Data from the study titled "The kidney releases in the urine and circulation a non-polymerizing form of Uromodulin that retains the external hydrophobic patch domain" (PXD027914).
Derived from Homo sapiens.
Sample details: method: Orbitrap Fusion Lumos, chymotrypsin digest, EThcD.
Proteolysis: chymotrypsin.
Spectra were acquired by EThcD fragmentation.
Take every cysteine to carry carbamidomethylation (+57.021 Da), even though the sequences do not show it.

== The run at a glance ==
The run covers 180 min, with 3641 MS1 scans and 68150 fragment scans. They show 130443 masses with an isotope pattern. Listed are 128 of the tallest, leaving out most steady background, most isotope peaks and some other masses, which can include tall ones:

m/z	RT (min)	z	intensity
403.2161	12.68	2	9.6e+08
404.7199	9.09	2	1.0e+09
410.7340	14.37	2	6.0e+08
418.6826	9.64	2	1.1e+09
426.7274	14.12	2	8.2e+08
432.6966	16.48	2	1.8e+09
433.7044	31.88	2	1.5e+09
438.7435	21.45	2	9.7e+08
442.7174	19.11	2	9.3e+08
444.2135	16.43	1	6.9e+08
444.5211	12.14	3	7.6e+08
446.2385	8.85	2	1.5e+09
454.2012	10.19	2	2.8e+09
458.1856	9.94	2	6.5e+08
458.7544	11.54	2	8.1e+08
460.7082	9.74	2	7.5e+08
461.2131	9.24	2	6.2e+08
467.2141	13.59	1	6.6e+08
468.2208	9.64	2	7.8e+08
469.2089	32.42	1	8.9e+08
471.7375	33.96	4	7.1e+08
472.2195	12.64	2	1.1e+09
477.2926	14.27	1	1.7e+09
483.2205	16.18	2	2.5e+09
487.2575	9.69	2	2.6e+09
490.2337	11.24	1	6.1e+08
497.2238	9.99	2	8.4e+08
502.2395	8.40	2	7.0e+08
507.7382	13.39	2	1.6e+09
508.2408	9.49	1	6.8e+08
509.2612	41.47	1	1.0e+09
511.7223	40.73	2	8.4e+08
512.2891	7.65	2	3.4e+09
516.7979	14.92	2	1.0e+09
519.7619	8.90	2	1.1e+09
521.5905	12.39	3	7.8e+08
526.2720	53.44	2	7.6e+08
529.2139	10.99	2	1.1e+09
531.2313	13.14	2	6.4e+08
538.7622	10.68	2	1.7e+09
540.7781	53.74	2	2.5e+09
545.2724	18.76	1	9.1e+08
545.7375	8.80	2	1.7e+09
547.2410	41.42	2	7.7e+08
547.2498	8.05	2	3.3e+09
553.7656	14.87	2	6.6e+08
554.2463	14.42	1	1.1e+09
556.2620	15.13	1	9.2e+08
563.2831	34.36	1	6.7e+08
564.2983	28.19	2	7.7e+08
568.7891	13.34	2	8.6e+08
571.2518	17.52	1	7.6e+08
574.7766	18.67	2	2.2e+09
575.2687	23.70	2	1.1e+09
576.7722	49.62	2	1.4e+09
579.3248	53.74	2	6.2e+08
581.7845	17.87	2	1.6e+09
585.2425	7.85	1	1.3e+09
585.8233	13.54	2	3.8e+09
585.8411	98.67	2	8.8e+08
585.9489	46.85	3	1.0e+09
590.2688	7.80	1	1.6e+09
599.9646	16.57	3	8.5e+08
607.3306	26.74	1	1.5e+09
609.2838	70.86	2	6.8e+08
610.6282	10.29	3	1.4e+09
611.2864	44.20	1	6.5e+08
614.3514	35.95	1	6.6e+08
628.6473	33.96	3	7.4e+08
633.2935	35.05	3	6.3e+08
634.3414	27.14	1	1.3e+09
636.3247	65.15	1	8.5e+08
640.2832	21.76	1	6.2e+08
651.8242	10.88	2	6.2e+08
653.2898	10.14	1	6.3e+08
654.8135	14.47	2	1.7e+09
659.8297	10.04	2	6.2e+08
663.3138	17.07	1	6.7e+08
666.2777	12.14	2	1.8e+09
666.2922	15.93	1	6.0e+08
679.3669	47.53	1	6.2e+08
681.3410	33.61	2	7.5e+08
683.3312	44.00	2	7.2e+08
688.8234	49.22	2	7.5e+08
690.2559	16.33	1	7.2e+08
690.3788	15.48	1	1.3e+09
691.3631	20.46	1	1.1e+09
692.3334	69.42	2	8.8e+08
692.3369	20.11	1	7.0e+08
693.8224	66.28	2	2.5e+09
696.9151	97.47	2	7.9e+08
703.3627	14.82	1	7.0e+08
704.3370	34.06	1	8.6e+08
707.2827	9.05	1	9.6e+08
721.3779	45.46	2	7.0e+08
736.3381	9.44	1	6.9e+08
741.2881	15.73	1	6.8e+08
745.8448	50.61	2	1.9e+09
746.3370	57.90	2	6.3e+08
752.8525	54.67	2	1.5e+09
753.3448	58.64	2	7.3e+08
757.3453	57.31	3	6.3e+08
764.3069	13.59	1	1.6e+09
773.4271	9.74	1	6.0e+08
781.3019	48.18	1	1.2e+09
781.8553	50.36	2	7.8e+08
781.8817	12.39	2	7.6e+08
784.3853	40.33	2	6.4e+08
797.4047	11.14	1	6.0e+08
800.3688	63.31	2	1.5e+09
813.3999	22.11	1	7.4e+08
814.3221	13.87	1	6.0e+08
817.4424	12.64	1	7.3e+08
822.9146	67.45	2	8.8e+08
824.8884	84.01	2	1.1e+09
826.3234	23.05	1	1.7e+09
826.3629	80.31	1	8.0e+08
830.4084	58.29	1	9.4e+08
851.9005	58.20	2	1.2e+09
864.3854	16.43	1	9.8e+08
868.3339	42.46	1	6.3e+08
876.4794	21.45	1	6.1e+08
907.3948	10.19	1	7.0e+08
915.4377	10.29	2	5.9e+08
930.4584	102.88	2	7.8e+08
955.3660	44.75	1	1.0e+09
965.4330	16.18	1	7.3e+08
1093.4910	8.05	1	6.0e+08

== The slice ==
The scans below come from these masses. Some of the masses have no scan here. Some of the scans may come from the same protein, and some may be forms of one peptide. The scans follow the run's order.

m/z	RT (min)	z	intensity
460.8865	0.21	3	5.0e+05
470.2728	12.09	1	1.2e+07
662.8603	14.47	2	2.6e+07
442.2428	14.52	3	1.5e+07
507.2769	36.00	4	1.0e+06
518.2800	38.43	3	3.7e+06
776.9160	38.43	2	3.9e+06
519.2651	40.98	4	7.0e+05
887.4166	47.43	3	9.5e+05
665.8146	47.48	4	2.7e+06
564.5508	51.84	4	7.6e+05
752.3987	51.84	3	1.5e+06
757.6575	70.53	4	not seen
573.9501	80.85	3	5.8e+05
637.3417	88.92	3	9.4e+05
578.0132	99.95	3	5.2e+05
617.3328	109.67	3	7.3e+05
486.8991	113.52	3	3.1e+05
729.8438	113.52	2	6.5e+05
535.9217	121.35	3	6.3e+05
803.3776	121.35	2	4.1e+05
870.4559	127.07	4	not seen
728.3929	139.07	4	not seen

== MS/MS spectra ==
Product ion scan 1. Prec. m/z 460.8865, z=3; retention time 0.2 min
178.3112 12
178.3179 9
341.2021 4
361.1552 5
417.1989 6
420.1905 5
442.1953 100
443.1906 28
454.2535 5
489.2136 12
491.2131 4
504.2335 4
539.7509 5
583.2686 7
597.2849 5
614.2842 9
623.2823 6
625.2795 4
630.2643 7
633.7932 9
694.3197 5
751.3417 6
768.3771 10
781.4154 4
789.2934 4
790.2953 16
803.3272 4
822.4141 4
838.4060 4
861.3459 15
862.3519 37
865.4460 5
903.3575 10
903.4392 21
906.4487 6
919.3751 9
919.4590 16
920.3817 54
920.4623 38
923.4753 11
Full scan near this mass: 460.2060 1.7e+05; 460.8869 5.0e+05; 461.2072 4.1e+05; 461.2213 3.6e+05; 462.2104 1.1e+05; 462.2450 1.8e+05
Peptide: GNKHCHQQASTL [fairly high, 90%]
Protein: Thyrotropin-releasing hormone-degrading ectoenzyme (TRHDE, Q9UKU6)
Fragment annotation: c4 = 454.25 | c8^2 = 504.23 | c9^2 = 539.75 | c10^2 = 583.27 | z10^2 = 597.28 | c5 = 614.28 | b11^2 = 625.28 | c11^2 = 633.79 | c6 = 751.34 | z7 = 768.38

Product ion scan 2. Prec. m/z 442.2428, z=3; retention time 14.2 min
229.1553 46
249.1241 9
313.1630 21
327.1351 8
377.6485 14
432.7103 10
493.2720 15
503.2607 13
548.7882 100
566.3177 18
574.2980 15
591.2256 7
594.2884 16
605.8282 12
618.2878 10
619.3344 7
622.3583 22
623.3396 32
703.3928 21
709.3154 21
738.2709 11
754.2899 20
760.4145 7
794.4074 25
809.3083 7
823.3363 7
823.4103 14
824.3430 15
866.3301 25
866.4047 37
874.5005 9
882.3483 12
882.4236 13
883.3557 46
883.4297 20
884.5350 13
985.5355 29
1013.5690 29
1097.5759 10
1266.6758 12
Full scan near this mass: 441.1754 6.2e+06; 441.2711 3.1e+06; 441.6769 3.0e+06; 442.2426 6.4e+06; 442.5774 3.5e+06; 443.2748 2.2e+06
Peptide: HSARPGAPPPQPL [high, 99%]
Protein: Basement membrane-specific heparan sulfate proteoglycan core protein (HSPG2, P98160)
Fragment annotation: y2 = 229.16 | c3 = 313.16 | c10^2 = 493.27 | b11^2 = 548.79 | c5 = 566.32 | c12^2 = 605.83 | c6 = 623.34 | z7 = 703.39 | z8 = 760.41 | c10 = 985.54 | z10 = 1013.57

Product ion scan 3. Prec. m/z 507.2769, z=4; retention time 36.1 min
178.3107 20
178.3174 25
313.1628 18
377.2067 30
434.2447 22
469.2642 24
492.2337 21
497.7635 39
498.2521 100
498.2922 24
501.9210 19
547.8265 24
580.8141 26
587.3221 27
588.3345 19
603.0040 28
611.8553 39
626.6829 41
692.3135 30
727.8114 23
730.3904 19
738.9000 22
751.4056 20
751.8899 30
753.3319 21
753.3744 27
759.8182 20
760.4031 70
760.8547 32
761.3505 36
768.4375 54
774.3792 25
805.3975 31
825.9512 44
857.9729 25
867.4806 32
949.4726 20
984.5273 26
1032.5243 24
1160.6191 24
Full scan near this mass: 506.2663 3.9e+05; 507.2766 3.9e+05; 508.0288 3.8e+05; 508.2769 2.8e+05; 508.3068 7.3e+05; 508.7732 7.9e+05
Peptide: HASRVAVEKVQLAEDRAF [high, 99%]
Protein: Thyrotropin-releasing hormone-degrading ectoenzyme (TRHDE, Q9UKU6)
Fragment annotation: c3 = 313.16 | z3 = 377.21 | c8^2 = 434.24 | c4 = 469.26 | z4 = 492.23 | c9^2 = 498.29 | c10^2 = 547.83 | z10^2 = 580.81 | c16^3 = 603.00 | c11^2 = 611.86 | c17^3 = 626.68 | z6 = 692.31 | z13^2 = 730.39 | b14-NH3^2 = 751.41 | c14^2 = 768.44 | z7 = 805.40 | c15^2 = 825.95 | z15^2 = 857.97 | c8 = 867.48 | y8 = 949.47 | z9 = 1032.52 | z10 = 1160.62

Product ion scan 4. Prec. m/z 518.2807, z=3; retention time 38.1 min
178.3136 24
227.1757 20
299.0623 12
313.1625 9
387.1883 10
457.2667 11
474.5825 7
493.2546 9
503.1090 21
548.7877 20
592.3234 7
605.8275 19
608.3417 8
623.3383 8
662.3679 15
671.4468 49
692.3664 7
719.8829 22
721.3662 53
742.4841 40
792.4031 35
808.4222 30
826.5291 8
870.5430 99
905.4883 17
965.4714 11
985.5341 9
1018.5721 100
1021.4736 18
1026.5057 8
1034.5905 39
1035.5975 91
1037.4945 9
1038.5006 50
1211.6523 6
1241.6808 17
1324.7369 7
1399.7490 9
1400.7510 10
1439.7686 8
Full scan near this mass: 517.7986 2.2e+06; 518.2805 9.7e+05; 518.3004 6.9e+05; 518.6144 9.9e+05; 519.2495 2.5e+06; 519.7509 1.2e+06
Compared with scan 2, this peptide measures about 228.11 Da heavier. Shared peaks include scan 2's b11^2, c3, c6, c10 and c12^2. Moved by the same mass: that scan's y2 to 457.27 (y4 here), z10 to 1241.68 (z12 here).
Peptide: HSARPGAPPPQPLDL [fairly high, 90%]
Protein: Basement membrane-specific heparan sulfate proteoglycan core protein (HSPG2, P98160)
Fragment annotation: c3 = 313.16 | y4 = 457.27 | b11^2 = 548.79 | c12^2 = 605.83 | c6 = 623.34 | c13^2 = 662.37 | c14^2 = 719.88 | c10 = 985.53 | z12 = 1241.68 | z14 = 1399.75 | z14+H = 1400.75

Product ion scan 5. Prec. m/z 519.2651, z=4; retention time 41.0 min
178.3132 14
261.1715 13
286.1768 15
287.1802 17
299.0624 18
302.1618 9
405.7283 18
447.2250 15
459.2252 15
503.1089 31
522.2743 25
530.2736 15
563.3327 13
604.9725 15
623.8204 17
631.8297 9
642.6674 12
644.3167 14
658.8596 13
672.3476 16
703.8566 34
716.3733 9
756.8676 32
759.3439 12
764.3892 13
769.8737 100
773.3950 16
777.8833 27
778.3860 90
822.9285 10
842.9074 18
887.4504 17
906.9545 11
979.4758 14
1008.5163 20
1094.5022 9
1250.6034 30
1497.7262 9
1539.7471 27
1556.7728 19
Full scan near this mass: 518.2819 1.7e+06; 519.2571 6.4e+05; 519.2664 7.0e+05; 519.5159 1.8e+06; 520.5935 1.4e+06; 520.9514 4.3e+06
Peptide: HFEVNDRKDPQETAKLF [high, 99%]
Protein: Major vault protein (MVP, Q14764)
Fragment annotation: c2 = 302.16 | c8^2 = 522.27 | c4 = 530.27 | z5 = 563.33 | c15^3 = 604.97 | c16^3 = 642.67 | c5 = 644.32 | z11^2 = 658.86 | z12^2 = 716.37 | c12^2 = 756.87 | c6 = 759.34 | z13^2 = 773.40 | z14^2 = 822.93 | c14^2 = 842.91 | z15^2 = 887.45 | c15^2 = 906.95

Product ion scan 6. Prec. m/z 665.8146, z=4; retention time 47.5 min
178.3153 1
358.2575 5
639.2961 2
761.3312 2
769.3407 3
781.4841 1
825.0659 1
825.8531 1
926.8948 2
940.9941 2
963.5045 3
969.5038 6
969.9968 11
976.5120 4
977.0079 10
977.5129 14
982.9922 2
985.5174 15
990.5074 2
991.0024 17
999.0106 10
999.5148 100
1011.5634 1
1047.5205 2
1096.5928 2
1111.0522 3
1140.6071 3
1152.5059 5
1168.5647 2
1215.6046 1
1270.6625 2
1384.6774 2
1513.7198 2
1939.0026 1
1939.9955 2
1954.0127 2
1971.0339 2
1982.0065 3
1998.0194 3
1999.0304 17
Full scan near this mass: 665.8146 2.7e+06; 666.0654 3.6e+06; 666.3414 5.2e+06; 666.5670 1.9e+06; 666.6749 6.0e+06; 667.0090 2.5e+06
Peptide: RALQPLEEGEDEEKVSHQAGDHW [fairly high, 90%]
Protein: Major vault protein (MVP, Q14764)
Fragment annotation: c3 = 358.26 | z11^2 = 639.30 | z13^2 = 761.33 | y13^2 = 769.34 | c22^3 = 825.07 | z14^2 = 825.85 | y16^2 = 926.89 | b9-NH3 = 977.51 | c17^2 = 982.99 | c9 = 1011.56 | c20^2 = 1111.05 | c10 = 1140.61 | z20^2 = 1152.51 | c21^2 = 1168.56 | c12 = 1384.68 | c13 = 1513.72

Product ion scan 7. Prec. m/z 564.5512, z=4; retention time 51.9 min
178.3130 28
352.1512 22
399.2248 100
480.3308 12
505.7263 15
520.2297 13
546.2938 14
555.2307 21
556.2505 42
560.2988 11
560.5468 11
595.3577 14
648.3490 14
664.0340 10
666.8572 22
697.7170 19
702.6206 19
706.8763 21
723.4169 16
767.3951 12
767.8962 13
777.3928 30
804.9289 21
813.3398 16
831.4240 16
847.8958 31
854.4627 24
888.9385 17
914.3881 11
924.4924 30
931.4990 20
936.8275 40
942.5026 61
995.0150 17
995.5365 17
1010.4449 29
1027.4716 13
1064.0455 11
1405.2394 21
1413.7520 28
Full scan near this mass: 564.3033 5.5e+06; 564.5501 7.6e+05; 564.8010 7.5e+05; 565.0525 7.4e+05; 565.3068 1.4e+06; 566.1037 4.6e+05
Peptide: IHVLDQNSNVSRVEVGPKTY [high, 99%]
Protein: Major vault protein (MVP, Q14764)
Fragment annotation: c4 = 480.33 | z10^2 = 560.30 | c5 = 595.36 | z6 = 648.35 | c18^3 = 664.03 | z12^2 = 666.86 | c19^3 = 697.72 | c6 = 723.42 | z14^2 = 767.40 | z14^2 iso1 = 767.90 | z7 = 777.39 | c14^2 = 804.93 | z15^2 = 831.42 | c15^2 = 854.46 | z16^2 = 888.94 | c8 = 924.49 | c17^2 = 931.50 | z18^2 = 995.02

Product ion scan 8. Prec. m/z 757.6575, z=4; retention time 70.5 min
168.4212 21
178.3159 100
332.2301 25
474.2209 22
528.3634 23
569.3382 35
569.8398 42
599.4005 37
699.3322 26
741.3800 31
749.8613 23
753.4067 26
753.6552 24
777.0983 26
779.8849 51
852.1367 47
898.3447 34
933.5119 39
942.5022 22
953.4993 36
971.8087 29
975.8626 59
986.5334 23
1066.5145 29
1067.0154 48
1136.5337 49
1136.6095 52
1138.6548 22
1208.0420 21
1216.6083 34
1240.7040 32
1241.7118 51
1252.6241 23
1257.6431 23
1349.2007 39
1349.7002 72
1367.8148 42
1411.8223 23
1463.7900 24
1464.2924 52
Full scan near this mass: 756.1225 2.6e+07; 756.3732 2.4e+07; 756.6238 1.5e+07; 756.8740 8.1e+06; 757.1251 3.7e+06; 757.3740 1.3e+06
Peptide: SVKKPPSVTPIFLEPPPKEEGAPGAPEQT [low, 60%] / other [low, 40%]
Protein: Protein O-linked-mannose beta-1,2-N-acetylglucosaminyltransferase 1 (POMGNT1, Q8WZA1), if the peptide is right
Fragment annotation: c3 = 332.23 | y4 = 474.22 | y7 = 699.33 | b22^3 = 777.10 | b25^3 = 852.14 | z27^3 = 942.50 | c28^3 = 975.86 | z26^2 = 1349.20 | z26^2 iso1 = 1349.70

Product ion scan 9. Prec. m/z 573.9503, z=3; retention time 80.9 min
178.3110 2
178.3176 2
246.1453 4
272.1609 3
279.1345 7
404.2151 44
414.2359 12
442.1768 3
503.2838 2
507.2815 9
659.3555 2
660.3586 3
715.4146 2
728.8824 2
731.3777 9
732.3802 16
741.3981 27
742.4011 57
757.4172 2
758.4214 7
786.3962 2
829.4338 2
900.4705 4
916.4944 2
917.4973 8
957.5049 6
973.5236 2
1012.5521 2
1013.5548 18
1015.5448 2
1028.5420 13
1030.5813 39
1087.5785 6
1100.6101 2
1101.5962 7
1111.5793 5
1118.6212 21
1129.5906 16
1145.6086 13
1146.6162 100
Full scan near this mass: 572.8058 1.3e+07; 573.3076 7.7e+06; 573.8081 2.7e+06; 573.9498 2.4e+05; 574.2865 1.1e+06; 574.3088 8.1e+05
Peptide: LWQGVEVGEAGQGKDF [low, 60%] / other [low, 40%]
Protein: Basement membrane-specific heparan sulfate proteoglycan core protein (HSPG2, P98160), if the peptide is right
Fragment annotation: c14^2 = 728.88 | c15^2 = 786.40

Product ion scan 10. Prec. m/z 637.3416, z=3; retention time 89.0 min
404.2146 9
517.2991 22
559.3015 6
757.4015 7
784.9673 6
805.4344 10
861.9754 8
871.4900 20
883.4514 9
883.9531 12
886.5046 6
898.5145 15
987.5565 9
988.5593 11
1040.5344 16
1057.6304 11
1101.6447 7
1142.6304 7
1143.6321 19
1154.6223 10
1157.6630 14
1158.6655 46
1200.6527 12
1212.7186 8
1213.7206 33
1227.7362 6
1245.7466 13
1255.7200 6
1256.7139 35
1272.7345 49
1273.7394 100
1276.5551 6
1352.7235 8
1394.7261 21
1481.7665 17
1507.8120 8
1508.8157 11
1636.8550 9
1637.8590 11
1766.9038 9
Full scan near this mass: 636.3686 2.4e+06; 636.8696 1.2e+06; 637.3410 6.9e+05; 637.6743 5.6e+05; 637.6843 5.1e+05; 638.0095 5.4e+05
Peptide: KEELEPKWPTPEKLW [high, 99%]
Protein: Protein O-linked-mannose beta-1,2-N-acetylglucosaminyltransferase 1 (POMGNT1, Q8WZA1)
Fragment annotation: c3 = 404.21 | c4 = 517.30 | z4 = 559.30 | z6 = 757.40 | c13^2 = 805.43 | c14^2 = 861.98 | c7 = 871.49 | z14^2 = 883.45 | z14^2 iso1 = 883.95 | b8 = 1040.53 | c9 = 1154.62 | c11 = 1352.72 | z11 = 1394.73 | c12 = 1481.77 | z12 = 1507.81 | z12+H = 1508.82 | z13 = 1636.86 | z13+H = 1637.86 | z14+H = 1766.90

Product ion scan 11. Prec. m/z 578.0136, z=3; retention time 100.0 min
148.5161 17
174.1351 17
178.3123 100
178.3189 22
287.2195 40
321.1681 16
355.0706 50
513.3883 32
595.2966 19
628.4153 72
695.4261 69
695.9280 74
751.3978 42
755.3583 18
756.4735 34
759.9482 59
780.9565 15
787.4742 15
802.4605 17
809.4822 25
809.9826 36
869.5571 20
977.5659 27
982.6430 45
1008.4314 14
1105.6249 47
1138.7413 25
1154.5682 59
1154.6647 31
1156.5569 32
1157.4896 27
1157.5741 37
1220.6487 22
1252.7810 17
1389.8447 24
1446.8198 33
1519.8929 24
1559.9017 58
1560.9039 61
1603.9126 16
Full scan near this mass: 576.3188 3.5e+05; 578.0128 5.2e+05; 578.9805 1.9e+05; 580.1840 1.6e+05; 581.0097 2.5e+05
Peptide: RLLIDQLIRNHEVL [high, 99%]
Protein: Thyrotropin-releasing hormone-degrading ectoenzyme (TRHDE, Q9UKU6)
Fragment annotation: c1 = 174.14 | c2 = 287.22 | c4 = 513.39 | z5 = 595.30 | c5 = 628.42 | c11^2 = 695.43 | c11^2 iso1 = 695.93 | z6 = 751.40 | c6 = 756.47 | c12^2 = 759.95 | c13^2 = 809.48 | c13^2 iso1 = 809.98 | c7 = 869.56 | z8 = 977.57 | c8 = 982.64 | z9 = 1105.62 | c9 = 1138.74 | z10 = 1220.65 | c10 = 1252.78 | c11 = 1389.84 | z12 = 1446.82 | z13 = 1559.90 | z13+H = 1560.90

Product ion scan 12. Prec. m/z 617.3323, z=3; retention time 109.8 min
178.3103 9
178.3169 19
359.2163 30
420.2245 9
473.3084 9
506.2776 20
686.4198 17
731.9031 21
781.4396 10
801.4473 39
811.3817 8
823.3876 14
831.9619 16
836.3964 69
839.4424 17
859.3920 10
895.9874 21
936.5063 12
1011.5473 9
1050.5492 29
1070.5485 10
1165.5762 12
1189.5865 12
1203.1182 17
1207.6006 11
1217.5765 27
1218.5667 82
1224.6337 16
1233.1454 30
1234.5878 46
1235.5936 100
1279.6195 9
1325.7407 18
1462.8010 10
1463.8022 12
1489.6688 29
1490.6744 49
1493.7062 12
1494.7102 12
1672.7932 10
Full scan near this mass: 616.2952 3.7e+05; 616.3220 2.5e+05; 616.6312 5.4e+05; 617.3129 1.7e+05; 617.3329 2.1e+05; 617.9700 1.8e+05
Peptide: unknown

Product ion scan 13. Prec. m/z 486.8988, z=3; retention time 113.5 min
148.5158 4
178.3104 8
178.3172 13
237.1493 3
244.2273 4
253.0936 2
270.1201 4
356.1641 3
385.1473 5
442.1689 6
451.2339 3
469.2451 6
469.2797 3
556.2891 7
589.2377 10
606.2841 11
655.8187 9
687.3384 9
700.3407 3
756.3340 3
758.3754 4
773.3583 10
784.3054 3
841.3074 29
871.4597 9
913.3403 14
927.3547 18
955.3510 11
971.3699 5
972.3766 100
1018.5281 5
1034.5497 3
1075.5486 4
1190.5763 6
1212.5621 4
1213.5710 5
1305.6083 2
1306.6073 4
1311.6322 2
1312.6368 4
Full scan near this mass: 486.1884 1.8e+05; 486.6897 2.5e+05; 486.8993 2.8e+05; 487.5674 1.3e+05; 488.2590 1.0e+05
Peptide: HDDGFLAFPGHVF [high, 99%]
Protein: Basement membrane-specific heparan sulfate proteoglycan core protein (HSPG2, P98160)
Fragment annotation: b2 = 253.09 | c2 = 270.12 | c3 = 385.15 | c4 = 442.17 | y5 = 556.29 | c5 = 589.24 | c11^2 = 606.28 | c12^2 = 655.82 | z6 = 687.34 | b7 = 756.33 | z7 = 758.38 | c7 = 773.36 | z8 = 871.46 | z9 = 1018.53 | y9 = 1034.55 | z10 = 1075.55 | z11 = 1190.58 | z12 = 1305.61 | z12+H = 1306.61

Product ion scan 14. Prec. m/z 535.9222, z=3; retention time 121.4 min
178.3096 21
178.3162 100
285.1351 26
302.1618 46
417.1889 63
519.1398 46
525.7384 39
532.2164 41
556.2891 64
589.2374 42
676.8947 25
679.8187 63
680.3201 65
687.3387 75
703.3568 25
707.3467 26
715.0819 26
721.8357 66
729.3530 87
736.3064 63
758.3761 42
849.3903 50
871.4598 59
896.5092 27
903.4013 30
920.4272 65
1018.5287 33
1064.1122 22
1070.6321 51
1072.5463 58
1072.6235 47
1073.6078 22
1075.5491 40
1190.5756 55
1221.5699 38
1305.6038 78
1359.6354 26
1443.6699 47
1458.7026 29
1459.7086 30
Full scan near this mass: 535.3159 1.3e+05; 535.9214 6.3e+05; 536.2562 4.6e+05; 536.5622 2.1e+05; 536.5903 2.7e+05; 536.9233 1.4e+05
Relative to scan 13, this peptide measures about 147.07 Da heavier. The peaks in common include scan 13's y5, z6, z7, z8, z9, z10, z11 and z12. Shifted by that mass: that scan's b7 to 903.40 (b8 here), c2 to 417.19 (c3 here), c3 to 532.22 (c4 here), c4 to 589.24 (c5 here), c5 to 736.31 (c6 here).
Peptide: FHDDGFLAFPGHVF [high, 99%]
Protein: Basement membrane-specific heparan sulfate proteoglycan core protein (HSPG2, P98160)
Fragment annotation: b2 = 285.14 | c2 = 302.16 | c3 = 417.19 | b9^2 = 525.74 | c4 = 532.22 | y5 = 556.29 | c5 = 589.24 | c12^2 = 679.82 | c12^2 iso1 = 680.32 | z6 = 687.34 | y6 = 703.36 | z13^2 = 721.84 | c13^2 = 729.35 | c6 = 736.31 | z7 = 758.38 | c7 = 849.39 | z8 = 871.46 | b8 = 903.40 | c8 = 920.43 | z9 = 1018.53 | z10 = 1075.55 | z11 = 1190.58 | c11 = 1221.57 | z12 = 1305.60 | z13+H = 1443.67

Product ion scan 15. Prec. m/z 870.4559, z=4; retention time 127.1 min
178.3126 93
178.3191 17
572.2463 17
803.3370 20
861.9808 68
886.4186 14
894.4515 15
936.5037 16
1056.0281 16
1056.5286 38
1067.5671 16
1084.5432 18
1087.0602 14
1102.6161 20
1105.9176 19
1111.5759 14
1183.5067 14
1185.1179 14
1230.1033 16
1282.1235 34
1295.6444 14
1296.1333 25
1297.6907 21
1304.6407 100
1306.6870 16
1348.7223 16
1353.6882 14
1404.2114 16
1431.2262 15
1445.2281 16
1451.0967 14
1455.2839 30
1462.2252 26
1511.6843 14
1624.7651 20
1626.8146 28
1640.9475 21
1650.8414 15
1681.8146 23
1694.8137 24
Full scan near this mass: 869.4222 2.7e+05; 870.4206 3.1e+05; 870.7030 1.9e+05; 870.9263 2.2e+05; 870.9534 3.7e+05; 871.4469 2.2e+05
Peptide: LVTVQDTEAHVPDVHEEVLGVVPITTLGPHNY [fairly high, 90%]
Protein: Major vault protein (MVP, Q14764)
Fragment annotation: z5+H = 572.25 | z8 = 886.42 | c16^2 = 894.45 | b19^2 = 1056.53 | c30^3 = 1067.57 | z20^2 = 1087.06 | c10 = 1111.58 | z22^2 = 1185.12 | c24^2 = 1297.69 | c12-H = 1306.69 | z25^2 = 1353.69 | z26^2 = 1404.21 | c27^2 = 1455.28

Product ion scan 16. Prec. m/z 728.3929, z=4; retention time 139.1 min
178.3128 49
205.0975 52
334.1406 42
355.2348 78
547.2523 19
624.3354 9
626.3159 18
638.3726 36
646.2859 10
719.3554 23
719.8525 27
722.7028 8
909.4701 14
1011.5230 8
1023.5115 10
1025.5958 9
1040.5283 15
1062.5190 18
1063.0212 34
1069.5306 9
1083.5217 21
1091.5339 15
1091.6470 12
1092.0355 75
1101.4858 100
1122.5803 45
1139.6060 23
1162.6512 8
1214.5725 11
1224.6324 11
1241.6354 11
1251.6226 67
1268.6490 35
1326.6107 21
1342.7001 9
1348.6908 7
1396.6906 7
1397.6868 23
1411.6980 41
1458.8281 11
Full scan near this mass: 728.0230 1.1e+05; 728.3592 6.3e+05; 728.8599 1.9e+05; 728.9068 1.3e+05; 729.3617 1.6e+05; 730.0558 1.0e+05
Peptide: LVTVQDTEAHVPDVHEEVLGVVPITTL [low, 45%] / other [low, 55%]
Protein: Major vault protein (MVP, Q14764), if the peptide is right
Fragment annotation: z23^2 = 1241.64

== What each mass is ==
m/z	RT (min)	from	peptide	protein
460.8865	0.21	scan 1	GNKHCHQQASTL	TRHDE
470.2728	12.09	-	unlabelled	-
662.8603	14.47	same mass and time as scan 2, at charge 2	HSARPGAPPPQPL	HSPG2
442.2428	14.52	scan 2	HSARPGAPPPQPL	HSPG2
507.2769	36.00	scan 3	HASRVAVEKVQLAEDRAF	TRHDE
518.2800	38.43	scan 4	HSARPGAPPPQPLDL	HSPG2
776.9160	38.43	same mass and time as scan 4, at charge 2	HSARPGAPPPQPLDL	HSPG2
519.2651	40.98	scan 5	HFEVNDRKDPQETAKLF	MVP
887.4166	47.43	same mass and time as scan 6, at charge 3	RALQPLEEGEDEEKVSHQAGDHW	MVP
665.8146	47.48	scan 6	RALQPLEEGEDEEKVSHQAGDHW	MVP
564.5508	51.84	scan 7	IHVLDQNSNVSRVEVGPKTY	MVP
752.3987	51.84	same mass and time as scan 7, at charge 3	IHVLDQNSNVSRVEVGPKTY	MVP
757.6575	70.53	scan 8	SVKKPPSVTPIFLEPPPKEEGAPGAPEQT (uncertain)	POMGNT1, if the peptide is right
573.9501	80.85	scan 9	LWQGVEVGEAGQGKDF (uncertain)	HSPG2, if the peptide is right
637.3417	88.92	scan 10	KEELEPKWPTPEKLW	POMGNT1
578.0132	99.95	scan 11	RLLIDQLIRNHEVL	TRHDE
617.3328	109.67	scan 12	unlabelled	-
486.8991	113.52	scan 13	HDDGFLAFPGHVF	HSPG2
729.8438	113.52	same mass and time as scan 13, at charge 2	HDDGFLAFPGHVF	HSPG2
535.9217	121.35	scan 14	FHDDGFLAFPGHVF	HSPG2
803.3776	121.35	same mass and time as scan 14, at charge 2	FHDDGFLAFPGHVF	HSPG2
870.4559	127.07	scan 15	LVTVQDTEAHVPDVHEEVLGVVPITTLGPHNY	MVP
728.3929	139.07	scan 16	LVTVQDTEAHVPDVHEEVLGVVPITTL (only a guess)	MVP, if the peptide is right

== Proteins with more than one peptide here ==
- Scans 1, 3 and 11: 3 peptides of Thyrotropin-releasing hormone-degrading ectoenzyme (TRHDE, Q9UKU6). These scans cover residues 228-245, 744-757 and 870-881 of its 1069 residues.
- Scans 2, 4, 13 and 14: 4 peptides of Basement membrane-specific heparan sulfate proteoglycan core protein (HSPG2, P98160). These scans cover residues 4206-4219 and 4362-4376 of its 4391 residues. Scan 9 may belong here too.
- Scans 5, 6, 7 and 15: 4 peptides of Major vault protein (MVP, Q14764). These scans cover residues 16-35, 250-281, 335-357 and 546-562 of its 893 residues. Scan 16 may belong here too.